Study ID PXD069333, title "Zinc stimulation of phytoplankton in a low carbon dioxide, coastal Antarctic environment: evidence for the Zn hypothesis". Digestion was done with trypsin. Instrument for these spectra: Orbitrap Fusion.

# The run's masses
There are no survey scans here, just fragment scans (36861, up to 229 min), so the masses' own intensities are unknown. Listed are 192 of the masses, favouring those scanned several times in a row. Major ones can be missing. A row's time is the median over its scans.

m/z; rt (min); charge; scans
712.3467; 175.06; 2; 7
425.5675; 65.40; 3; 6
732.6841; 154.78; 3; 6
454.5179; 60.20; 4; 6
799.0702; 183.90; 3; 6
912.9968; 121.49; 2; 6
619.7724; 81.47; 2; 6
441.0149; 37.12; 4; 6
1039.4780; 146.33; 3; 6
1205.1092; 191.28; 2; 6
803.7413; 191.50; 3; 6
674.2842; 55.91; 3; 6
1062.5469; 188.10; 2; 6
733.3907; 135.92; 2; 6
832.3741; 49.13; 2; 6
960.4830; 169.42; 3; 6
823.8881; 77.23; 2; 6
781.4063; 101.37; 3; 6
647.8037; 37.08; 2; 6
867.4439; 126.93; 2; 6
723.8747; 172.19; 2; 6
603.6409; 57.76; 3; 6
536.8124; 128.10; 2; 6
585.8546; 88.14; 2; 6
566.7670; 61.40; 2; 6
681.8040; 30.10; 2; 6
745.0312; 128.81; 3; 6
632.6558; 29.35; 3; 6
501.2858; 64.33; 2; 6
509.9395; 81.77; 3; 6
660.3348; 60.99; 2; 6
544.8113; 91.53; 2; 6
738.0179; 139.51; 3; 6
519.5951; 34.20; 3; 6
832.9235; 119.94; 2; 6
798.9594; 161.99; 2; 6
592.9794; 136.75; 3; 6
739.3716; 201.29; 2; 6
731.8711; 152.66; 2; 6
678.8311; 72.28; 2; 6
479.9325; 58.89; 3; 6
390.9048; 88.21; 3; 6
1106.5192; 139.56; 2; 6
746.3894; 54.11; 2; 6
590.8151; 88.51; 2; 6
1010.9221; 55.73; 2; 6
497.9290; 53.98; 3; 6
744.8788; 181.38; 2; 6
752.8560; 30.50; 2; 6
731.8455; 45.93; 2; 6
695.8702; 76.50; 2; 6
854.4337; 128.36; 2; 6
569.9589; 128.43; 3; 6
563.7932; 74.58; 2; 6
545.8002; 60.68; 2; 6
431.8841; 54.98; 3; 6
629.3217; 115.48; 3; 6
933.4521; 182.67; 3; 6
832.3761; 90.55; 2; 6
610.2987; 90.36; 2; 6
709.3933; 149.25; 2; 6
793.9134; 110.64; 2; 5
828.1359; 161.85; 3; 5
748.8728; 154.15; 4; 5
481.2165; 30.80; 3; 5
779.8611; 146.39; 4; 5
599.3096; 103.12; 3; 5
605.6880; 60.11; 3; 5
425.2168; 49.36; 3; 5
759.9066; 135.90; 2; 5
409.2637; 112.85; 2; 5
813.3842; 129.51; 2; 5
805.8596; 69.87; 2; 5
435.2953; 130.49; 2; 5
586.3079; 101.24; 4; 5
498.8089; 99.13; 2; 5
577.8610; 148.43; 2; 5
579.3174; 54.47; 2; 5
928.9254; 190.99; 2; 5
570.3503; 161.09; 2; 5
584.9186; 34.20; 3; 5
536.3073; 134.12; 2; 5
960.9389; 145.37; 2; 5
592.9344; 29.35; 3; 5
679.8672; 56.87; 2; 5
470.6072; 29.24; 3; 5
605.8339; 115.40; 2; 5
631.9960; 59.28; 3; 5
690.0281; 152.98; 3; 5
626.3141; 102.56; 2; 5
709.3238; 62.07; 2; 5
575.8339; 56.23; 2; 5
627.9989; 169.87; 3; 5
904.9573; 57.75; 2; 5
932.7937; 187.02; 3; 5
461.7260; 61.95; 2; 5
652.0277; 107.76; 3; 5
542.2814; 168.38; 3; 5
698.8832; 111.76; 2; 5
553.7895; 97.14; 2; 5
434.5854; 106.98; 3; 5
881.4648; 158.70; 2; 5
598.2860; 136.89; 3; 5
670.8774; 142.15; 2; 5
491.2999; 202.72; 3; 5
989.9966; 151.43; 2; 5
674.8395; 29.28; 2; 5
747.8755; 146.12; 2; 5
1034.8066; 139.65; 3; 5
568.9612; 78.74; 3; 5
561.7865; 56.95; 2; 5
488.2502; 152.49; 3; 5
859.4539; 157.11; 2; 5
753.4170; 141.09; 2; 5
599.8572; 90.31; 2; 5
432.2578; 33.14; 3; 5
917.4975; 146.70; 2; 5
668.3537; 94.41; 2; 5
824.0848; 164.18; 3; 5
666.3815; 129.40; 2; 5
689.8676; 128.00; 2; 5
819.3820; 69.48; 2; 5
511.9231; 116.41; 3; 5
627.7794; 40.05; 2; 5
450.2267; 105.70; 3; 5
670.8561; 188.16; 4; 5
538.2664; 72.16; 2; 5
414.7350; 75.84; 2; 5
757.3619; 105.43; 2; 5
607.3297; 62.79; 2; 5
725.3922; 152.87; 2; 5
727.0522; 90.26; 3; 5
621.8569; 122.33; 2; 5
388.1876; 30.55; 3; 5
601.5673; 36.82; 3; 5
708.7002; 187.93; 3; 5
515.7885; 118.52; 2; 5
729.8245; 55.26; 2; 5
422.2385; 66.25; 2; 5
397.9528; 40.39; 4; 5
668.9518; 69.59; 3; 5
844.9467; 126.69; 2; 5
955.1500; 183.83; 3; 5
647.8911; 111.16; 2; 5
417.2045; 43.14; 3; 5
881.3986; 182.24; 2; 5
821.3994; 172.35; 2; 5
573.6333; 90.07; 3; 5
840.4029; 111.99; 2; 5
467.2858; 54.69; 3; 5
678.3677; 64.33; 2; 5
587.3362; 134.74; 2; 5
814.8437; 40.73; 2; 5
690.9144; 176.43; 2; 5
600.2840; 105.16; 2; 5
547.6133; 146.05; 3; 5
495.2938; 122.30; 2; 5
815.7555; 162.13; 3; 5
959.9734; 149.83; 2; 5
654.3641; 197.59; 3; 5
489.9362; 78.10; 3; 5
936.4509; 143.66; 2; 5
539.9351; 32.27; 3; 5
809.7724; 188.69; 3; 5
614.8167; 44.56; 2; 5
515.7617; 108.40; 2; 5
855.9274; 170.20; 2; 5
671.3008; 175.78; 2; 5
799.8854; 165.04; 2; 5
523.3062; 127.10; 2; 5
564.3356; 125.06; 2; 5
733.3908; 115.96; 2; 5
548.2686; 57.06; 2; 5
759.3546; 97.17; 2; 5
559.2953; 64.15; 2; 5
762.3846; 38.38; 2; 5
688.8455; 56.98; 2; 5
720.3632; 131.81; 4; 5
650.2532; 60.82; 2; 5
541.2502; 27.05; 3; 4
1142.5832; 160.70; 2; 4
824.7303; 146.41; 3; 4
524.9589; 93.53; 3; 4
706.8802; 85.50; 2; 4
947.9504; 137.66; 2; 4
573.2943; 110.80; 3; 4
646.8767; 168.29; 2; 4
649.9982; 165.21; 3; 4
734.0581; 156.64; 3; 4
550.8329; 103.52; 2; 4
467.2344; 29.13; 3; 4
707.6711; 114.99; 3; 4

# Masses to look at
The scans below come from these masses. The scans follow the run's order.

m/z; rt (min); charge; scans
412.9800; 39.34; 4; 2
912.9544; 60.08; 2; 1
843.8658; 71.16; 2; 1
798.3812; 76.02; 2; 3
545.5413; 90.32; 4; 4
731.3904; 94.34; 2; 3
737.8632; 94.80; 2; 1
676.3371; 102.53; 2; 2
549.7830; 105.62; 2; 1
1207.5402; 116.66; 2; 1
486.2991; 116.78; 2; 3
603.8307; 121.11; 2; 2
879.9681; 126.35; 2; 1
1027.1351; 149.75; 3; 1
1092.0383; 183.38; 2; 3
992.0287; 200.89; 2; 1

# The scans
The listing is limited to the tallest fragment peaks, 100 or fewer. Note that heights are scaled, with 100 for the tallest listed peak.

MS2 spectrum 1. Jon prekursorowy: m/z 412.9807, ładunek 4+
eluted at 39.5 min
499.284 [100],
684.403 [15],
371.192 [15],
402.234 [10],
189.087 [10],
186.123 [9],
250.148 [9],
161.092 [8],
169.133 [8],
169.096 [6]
Best candidate: STGTHTGPLLGKPPTGK, fairly high
Fragment assignments:
a2	161.092
y2-H2O	186.123
b2	189.087
y5²⁺	250.148
y4	402.234
y5	499.284
y7	684.403

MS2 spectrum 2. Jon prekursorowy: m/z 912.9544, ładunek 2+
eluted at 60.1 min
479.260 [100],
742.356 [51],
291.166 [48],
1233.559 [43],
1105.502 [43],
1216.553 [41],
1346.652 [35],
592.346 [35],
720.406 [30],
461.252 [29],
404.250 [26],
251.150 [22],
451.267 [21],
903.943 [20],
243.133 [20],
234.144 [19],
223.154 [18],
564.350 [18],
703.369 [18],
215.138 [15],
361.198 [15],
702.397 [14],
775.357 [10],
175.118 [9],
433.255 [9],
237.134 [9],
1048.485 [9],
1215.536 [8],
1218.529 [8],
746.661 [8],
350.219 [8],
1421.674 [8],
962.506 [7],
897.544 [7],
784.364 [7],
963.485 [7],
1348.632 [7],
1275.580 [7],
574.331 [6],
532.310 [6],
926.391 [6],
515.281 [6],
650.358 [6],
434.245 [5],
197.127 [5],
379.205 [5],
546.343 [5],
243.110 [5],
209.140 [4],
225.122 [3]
Best candidate: EIVHIQGGQC(+57.02)GNQIGSK, medium
Fragment assignments:
int. VH-CO	209.140
a2	215.138
int. HI-CO	223.154
b2-H2O	225.122
y2	234.144
int. VH	237.134
int. NQ	243.110
b2	243.133
int. HI	251.150
y3	291.166
int. IVH	350.219
int. HIQ	379.205
y4	404.250
a4	451.267
b4-H2O	461.252
b4	479.260
y5-NH3	515.281
y5	532.310
a5	564.350
b5-H2O	574.331
b5	592.346
b6-H2O	702.397
y7	703.369
b6	720.406
y14²⁺	742.356
precursor-H2O²⁺	903.943
b9	962.506
y10	1048.485
y11	1105.502
y12-H2O	1215.536
y12-NH3	1216.553
y12	1233.559
b12-H2O	1275.580
y13	1346.652
b13	1421.674

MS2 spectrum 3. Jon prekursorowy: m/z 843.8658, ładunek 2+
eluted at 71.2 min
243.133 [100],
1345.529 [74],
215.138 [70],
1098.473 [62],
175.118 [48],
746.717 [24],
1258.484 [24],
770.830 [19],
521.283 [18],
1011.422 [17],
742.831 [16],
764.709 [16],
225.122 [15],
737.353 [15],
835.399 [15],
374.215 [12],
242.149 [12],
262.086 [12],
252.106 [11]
Best candidate: ELVSC(+57.02)SNC(+57.02)TDFQAR, high
Fragment assignments:
y1	175.118
a2	215.138
b2-H2O	225.122
b2	243.133
int. C(+57.02)T	262.086
y3	374.215
y4	521.283
y6	737.353
y13-NH3²⁺	770.830
y8	1011.422
y9	1098.473
y10	1258.484
y11	1345.529

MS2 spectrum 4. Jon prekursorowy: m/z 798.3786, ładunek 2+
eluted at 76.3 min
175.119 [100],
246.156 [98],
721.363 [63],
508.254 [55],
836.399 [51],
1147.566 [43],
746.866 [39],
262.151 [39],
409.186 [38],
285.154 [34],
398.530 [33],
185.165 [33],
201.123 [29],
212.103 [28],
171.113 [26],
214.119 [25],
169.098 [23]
Best candidate: IGNTGGM(+15.99)LDNVVM(+15.99)SR, high
Fragment assignments:
b2	171.113
y1	175.119
int. NV	214.119
y2	262.151
b3	285.154
y3	409.186
y4	508.254
y6	721.363
y7	836.399

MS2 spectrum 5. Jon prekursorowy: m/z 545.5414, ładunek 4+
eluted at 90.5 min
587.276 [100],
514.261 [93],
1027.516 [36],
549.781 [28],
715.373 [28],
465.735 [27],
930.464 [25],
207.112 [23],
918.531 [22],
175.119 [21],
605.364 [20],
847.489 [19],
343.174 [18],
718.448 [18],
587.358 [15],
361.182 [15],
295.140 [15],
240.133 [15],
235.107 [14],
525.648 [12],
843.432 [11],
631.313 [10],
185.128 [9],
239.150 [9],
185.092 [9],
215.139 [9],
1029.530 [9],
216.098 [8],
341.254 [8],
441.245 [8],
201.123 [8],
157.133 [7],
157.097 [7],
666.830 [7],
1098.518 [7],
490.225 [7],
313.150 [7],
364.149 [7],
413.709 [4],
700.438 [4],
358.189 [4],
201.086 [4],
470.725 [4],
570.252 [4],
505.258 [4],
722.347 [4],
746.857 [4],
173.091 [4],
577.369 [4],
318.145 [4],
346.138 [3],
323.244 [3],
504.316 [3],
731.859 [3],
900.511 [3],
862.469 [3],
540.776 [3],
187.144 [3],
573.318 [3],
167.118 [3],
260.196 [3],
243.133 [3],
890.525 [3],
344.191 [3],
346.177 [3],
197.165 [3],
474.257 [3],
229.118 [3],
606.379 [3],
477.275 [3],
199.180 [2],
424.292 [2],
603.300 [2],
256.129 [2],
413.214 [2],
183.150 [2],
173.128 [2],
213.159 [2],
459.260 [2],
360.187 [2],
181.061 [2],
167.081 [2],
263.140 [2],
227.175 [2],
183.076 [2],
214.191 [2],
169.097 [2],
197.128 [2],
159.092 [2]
Best candidate: KLVYTIEAYAPSQKPEGER, high
Fragment assignments:
int. PS-CO	157.097
int. PS-H2O	167.081
int. AP	169.097
int. EA-CO	173.091
y1	175.119
int. EA-H2O	183.076
int. PS	185.092
int. TI-CO	187.144
int. TI-H2O	197.128
int. EA	201.086
int. AY-CO	207.112
int. LV	213.159
a2	214.191
int. TI	215.139
int. SQ	216.098
int. AY	235.107
int. IE	243.133
int. APS	256.129
int. VY	263.140
int. PSQ-H2O	295.140
int. PSQ	313.150
b3-H2O	323.244
b3	341.254
y9³⁺	343.174
int. SQK	344.191
int. EAY-H2O	346.138
y6²⁺	358.189
y3	361.182
int. EAY	364.149
y7-H2O²⁺	413.214
y7-NH3²⁺	413.709
int. PSQK	441.245
y8²⁺	465.735
y4	490.225
b4	504.316
y9-H2O²⁺	505.258
y9²⁺	514.261
y10-H2O²⁺	540.776
y10²⁺	549.781
y5-NH3	570.252
a5	577.369
y5	587.276
b5-H2O	587.358
b5	605.364
y11²⁺	631.313
y12²⁺	666.830
b6-H2O	700.438
y6	715.373
b6	718.448
y13-H2O²⁺	722.347
y7	843.432
b7	847.489
b8-H2O	900.511
b8	918.531
y8	930.464
y9	1027.516

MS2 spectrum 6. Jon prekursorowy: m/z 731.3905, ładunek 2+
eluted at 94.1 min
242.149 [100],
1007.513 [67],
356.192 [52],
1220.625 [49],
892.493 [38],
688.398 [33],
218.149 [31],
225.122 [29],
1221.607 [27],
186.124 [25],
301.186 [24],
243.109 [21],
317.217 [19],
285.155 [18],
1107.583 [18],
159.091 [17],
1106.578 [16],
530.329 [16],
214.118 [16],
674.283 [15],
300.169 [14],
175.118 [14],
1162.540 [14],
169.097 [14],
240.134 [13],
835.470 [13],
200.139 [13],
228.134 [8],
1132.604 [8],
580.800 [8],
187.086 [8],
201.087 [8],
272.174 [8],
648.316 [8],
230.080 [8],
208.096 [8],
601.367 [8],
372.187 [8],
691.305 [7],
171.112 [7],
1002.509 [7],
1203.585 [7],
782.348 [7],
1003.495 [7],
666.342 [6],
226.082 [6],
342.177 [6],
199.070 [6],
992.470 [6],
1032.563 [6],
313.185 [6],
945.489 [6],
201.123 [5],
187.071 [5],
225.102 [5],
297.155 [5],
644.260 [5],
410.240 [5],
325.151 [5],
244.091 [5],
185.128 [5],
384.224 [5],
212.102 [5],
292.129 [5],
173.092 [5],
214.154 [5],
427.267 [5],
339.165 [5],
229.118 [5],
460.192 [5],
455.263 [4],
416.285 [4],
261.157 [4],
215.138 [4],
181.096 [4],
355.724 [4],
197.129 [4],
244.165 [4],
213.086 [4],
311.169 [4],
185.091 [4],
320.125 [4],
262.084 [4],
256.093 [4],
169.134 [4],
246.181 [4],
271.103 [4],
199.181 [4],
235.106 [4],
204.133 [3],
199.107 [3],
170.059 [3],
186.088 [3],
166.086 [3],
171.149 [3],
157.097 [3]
Best candidate: IQNVDGFSANVVAK, high
Fragment assignments:
int. VA	171.112
int. AN	186.088
int. NV-CO	186.124
y2-H2O	200.139
y2-NH3	201.123
int. NV	214.118
a2	214.154
y2	218.149
b2-NH3	225.122
int. FS	235.106
b2	242.149
int. QN	243.109
int. ANV	285.155
int. GFS	292.129
int. NVV	313.185
y3	317.217
int. DGF	320.125
b3-NH3	339.165
int. QNV	342.177
b3	356.192
int. SANV	372.187
int. ANVV	384.224
y4	416.285
a4	427.267
b4	455.263
y5	530.329
y6	601.367
y7	688.398
y8	835.470
y9	892.493
y10	1007.513
y11	1106.578
y11+i	1107.583
y12	1220.625

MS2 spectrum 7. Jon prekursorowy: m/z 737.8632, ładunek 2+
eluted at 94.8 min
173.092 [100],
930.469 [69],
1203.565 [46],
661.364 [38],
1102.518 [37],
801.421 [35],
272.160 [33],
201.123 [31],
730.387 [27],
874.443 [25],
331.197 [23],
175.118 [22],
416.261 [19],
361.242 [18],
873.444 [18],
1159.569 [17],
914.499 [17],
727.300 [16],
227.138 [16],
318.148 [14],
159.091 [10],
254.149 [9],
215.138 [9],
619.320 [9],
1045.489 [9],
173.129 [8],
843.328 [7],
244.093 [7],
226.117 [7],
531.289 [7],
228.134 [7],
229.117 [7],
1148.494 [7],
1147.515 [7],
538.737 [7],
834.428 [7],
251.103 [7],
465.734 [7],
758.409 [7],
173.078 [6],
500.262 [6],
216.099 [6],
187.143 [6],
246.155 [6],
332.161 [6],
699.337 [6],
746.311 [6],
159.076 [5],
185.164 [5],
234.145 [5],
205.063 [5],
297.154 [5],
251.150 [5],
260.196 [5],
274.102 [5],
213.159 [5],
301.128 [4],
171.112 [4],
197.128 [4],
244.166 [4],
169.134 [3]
Best candidate: TAVTGDGPDGGWTIK, high
Fragment assignments:
int. TG	159.076
W immonium	159.091
int. AV	171.112
b2	173.092
int. VT-CO	173.129
int. TI-CO	187.143
int. TI-H2O	197.128
int. VT	201.123
int. TI	215.138
a3	244.166
b3-H2O	254.149
y2	260.196
b3	272.160
int. TGD	274.102
int. GGW	301.128
y3	361.242
y9²⁺	465.734
y6	661.364
b8	699.337
y8	873.444
y9	930.469
y10	1045.489
y11	1102.518
y12	1203.565

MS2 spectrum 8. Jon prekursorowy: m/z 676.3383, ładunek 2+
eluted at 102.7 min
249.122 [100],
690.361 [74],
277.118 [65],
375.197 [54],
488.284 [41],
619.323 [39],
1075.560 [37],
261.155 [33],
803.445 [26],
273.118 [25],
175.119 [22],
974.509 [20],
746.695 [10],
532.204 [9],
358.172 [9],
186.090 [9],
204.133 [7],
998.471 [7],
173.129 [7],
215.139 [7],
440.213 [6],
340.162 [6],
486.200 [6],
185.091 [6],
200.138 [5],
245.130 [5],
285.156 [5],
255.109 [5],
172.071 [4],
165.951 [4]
Best candidate: FETGNLAMINGGK, high
Fragment assignments:
int. GN	172.071
y2	204.133
int. MI	245.130
a2	249.122
int. TGN-H2O	255.109
y3	261.155
int. TGN	273.118
b2	277.118
int. GNL	285.156
y4-NH3	358.172
y4	375.197
y5	488.284
b5-NH3	532.204
y6	619.323
y7	690.361
y8	803.445
y10	974.509
y11	1075.560

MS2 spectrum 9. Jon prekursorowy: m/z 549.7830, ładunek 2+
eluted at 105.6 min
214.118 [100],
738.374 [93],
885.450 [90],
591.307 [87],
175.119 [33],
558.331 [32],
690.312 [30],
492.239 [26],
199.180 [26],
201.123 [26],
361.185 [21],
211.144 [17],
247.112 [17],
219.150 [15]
Best candidate: VNFFVETSR, high
Fragment assignments:
y1	175.119
b2	214.118
b3	361.185
y4	492.239
y5	591.307
y6	738.374
y7	885.450

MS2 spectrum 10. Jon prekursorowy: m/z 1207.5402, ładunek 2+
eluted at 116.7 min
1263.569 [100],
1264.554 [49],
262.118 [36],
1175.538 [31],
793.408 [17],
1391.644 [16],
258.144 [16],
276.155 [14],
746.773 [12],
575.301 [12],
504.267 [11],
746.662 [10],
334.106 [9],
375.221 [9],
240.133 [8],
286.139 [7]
Best candidate: FNVGEM(+15.99)AEEKPEEDFAAEVEK, fairly high
Fragment assignments:
y2-H2O	258.144
b2	262.118
y2	276.155
int. VGE	286.139
int. GEM(+15.99)	334.106
y3	375.221
y4	504.267
y5	575.301
y7	793.408
precursor-CH4SO²⁺	1175.538
y11	1263.569
y12	1391.644

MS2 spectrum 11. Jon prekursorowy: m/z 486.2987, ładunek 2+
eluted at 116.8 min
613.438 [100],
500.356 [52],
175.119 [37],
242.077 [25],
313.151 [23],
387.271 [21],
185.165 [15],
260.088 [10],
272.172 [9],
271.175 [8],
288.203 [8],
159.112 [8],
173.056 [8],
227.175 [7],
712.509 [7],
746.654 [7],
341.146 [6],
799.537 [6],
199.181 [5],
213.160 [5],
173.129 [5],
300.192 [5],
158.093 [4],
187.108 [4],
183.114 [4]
Best candidate: GDSVILVLR, low; alternatively GDSVIIVLR, low
Fragment assignments (best match):
y1-NH3	158.093
int. SV-CO	159.112
b2	173.056
y1	175.119
int. VI-CO	185.165
int. SV	187.108
int. IL-CO	199.181
int. VI	213.160
int. IL	227.175
b3-H2O	242.077
b3	260.088
y2-NH3	271.175
y2	288.203
int. SVI	300.192
b4-H2O	341.146
y3	387.271
y4	500.356
y5	613.438
y6	712.509
y7	799.537

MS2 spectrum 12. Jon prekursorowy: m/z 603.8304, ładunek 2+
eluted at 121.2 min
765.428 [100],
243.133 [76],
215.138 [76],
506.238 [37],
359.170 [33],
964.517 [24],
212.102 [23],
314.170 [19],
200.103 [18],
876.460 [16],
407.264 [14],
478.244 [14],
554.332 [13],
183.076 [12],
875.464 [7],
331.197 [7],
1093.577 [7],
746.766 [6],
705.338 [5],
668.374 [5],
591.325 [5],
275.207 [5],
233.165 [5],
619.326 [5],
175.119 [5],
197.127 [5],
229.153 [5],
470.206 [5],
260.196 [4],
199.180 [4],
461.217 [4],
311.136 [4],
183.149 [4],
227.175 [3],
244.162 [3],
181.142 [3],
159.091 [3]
Best candidate: IEAQPNFFIK, high
Fragment assignments:
int. AQ	200.103
int. PN	212.102
a2	215.138
b2	243.133
y2	260.196
b3	314.170
int. PNF	359.170
y3	407.264
int. PNFF	506.238
y4	554.332
int. PNFFI	619.326
y5	668.374
y6	765.428
y7-NH3	876.460
y8	964.517

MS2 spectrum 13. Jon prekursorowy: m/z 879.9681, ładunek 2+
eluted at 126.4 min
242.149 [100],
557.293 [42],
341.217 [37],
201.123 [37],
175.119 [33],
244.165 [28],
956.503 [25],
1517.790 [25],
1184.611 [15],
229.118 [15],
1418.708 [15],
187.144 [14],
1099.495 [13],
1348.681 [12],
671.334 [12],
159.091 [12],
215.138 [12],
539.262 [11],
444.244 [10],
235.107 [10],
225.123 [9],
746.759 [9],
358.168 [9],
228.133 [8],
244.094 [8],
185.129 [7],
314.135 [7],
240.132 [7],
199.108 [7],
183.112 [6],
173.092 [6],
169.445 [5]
Best candidate: LQVAYDITIANPSEPK, fairly high
Fragment assignments:
int. IA	185.129
int. IT-CO	187.144
int. DI-CO	201.123
int. IT	215.138
b2-NH3	225.123
int. QV	228.133
int. DI	229.118
int. AY	235.107
b2	242.149
y2	244.165
int. PSE	314.135
b3	341.217
y5	557.293
y6	671.334
y9	956.503
y11	1184.611
y13	1418.708
y14	1517.790

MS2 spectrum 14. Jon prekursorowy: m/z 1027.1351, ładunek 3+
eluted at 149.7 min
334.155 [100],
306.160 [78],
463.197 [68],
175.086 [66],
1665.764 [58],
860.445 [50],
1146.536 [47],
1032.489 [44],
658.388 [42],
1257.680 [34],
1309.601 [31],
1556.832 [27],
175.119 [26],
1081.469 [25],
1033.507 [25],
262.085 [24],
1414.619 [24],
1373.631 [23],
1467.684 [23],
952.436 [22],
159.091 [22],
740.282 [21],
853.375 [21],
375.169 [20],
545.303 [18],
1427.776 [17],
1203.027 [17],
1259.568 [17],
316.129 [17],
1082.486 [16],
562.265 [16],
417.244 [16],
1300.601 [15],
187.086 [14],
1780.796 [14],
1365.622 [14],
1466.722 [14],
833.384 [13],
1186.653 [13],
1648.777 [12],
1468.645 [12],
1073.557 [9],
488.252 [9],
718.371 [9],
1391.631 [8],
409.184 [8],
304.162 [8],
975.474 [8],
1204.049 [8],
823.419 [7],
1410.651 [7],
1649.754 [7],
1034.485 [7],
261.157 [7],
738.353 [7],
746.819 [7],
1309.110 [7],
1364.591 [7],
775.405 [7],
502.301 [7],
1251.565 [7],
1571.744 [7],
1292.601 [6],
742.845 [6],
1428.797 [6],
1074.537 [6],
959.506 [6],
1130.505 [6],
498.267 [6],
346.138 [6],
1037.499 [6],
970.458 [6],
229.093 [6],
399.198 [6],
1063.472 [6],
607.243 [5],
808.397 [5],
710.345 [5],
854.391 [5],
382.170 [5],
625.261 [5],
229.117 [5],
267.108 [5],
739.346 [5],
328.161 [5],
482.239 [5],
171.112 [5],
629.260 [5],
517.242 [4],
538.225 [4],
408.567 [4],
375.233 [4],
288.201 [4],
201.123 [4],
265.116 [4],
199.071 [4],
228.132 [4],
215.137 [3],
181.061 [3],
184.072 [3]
Best candidate: FWEVISDEHGIDP(+15.99)TGAYNGDSDLQLER, low; alternatively FWEVISDEH(+15.99)GIDPTGAYNGDSDLQLER, very low
Fragment assignments (best match):
W immonium	159.091
int. GI	171.112
y1	175.119
int. IS	201.123
int. EV	229.117
int. EH	267.108
y2	304.162
a2	306.160
int. WE	316.129
b2	334.155
y3	417.244
b3	463.197
y4	545.303
b4	562.265
y5	658.388
y7	860.445
y8	975.474
y9	1032.489
y10	1146.536
y22²⁺	1203.027
y23²⁺	1259.568
y24-NH3²⁺	1300.601
y24²⁺	1309.110
y11	1309.601
y25²⁺	1373.631

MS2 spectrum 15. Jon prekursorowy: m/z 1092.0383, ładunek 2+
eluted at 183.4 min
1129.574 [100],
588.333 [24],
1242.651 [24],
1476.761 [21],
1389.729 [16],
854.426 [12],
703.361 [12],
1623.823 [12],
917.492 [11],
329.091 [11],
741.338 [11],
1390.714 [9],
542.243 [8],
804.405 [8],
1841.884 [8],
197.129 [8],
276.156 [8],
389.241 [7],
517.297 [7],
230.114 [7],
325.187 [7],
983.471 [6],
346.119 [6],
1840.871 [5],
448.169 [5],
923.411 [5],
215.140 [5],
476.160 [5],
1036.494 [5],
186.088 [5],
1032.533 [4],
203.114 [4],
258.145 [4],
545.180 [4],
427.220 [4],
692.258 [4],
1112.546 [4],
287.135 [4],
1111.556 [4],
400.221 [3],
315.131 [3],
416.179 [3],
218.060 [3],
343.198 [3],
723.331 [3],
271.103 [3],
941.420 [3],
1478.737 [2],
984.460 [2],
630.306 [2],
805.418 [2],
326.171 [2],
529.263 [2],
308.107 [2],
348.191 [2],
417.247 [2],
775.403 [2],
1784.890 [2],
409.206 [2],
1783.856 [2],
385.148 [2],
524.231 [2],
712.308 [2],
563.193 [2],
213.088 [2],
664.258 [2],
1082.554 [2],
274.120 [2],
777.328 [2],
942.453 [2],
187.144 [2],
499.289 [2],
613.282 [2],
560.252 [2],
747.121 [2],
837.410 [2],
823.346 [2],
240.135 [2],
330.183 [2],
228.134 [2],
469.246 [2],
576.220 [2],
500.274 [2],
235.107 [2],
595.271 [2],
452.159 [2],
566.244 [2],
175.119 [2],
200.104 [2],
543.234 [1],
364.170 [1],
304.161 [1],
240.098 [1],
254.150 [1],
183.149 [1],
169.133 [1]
Best candidate: LTQGC(+57.02)FSFLPDLTDAQIEK, high
Fragment assignments:
int. QG	186.088
a2	187.144
b2-H2O	197.129
int. AQ	200.104
int. PD	213.088
b2	215.140
int. GC(+57.02)	218.060
int. TQ	230.114
int. FS	235.107
y2-H2O	258.145
y2	276.156
int. TQG	287.135
int. C(+57.02)F	308.107
int. DAQ	315.131
b3-H2O	325.187
b3-NH3	326.171
int. SFL-H2O	330.183
b3	343.198
int. QGC(+57.02)	346.119
int. SFL	348.191
y3	389.241
b4	400.221
int. TDAQ	416.179
int. PDLT	427.220
int. GC(+57.02)FS	452.159
y4-H2O	499.289
y4-NH3	500.274
y4	517.297
b5-H2O	542.243
b5-NH3	543.234
b5	560.252
y5	588.333
int. PDLTDA	613.282
y6	703.361
b7-NH3	777.328
y7	804.405
y8	917.492
b8-H2O	923.411
b8	941.420
y9	1032.533
b9-H2O	1036.494
y10-H2O	1111.556
y10-NH3	1112.546
y10	1129.574
y11	1242.651
y12	1389.729
y13	1476.761
y14	1623.823
y15	1783.856
y16	1840.871
y16+i	1841.884

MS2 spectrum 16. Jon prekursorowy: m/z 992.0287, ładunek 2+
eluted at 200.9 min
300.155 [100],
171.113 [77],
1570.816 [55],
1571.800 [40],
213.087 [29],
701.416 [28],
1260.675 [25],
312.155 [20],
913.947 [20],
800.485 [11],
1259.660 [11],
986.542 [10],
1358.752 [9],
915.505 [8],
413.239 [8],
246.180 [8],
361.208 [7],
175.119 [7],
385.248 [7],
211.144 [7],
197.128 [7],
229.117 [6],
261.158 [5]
Best candidate: AVEIPDVSWADVGGLLDVK, high
Fragment assignments:
b2	171.113
int. IP	211.144
int. PD	213.087
int. VE	229.117
y2	246.180
b3	300.155
int. PDV	312.155
y3	361.208
b4	413.239
y7	701.416
y8	800.485
y9	915.505
y10	986.542
y12	1259.660
y15	1570.816

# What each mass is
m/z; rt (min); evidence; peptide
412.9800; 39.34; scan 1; STGTHTGPLLGKPPTGK
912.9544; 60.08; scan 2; EIVHIQGGQC(+57.02)GNQIGSK (uncertain)
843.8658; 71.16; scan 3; ELVSC(+57.02)SNC(+57.02)TDFQAR
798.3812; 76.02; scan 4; IGNTGGM(+15.99)LDNVVM(+15.99)SR
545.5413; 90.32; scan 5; KLVYTIEAYAPSQKPEGER
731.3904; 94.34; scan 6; IQNVDGFSANVVAK
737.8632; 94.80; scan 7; TAVTGDGPDGGWTIK
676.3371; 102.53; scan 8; FETGNLAMINGGK
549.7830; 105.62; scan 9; VNFFVETSR
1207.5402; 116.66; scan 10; FNVGEM(+15.99)AEEKPEEDFAAEVEK
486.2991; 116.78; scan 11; GDSVILVLR (I or L uncertain)
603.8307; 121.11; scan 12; IEAQPNFFIK
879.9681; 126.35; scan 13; LQVAYDITIANPSEPK
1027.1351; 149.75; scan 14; FWEVISDEHGIDP(+15.99)TGAYNGDSDLQLER (only a guess)
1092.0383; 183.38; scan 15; LTQGC(+57.02)FSFLPDLTDAQIEK
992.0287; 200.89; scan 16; AVEIPDVSWADVGGLLDVK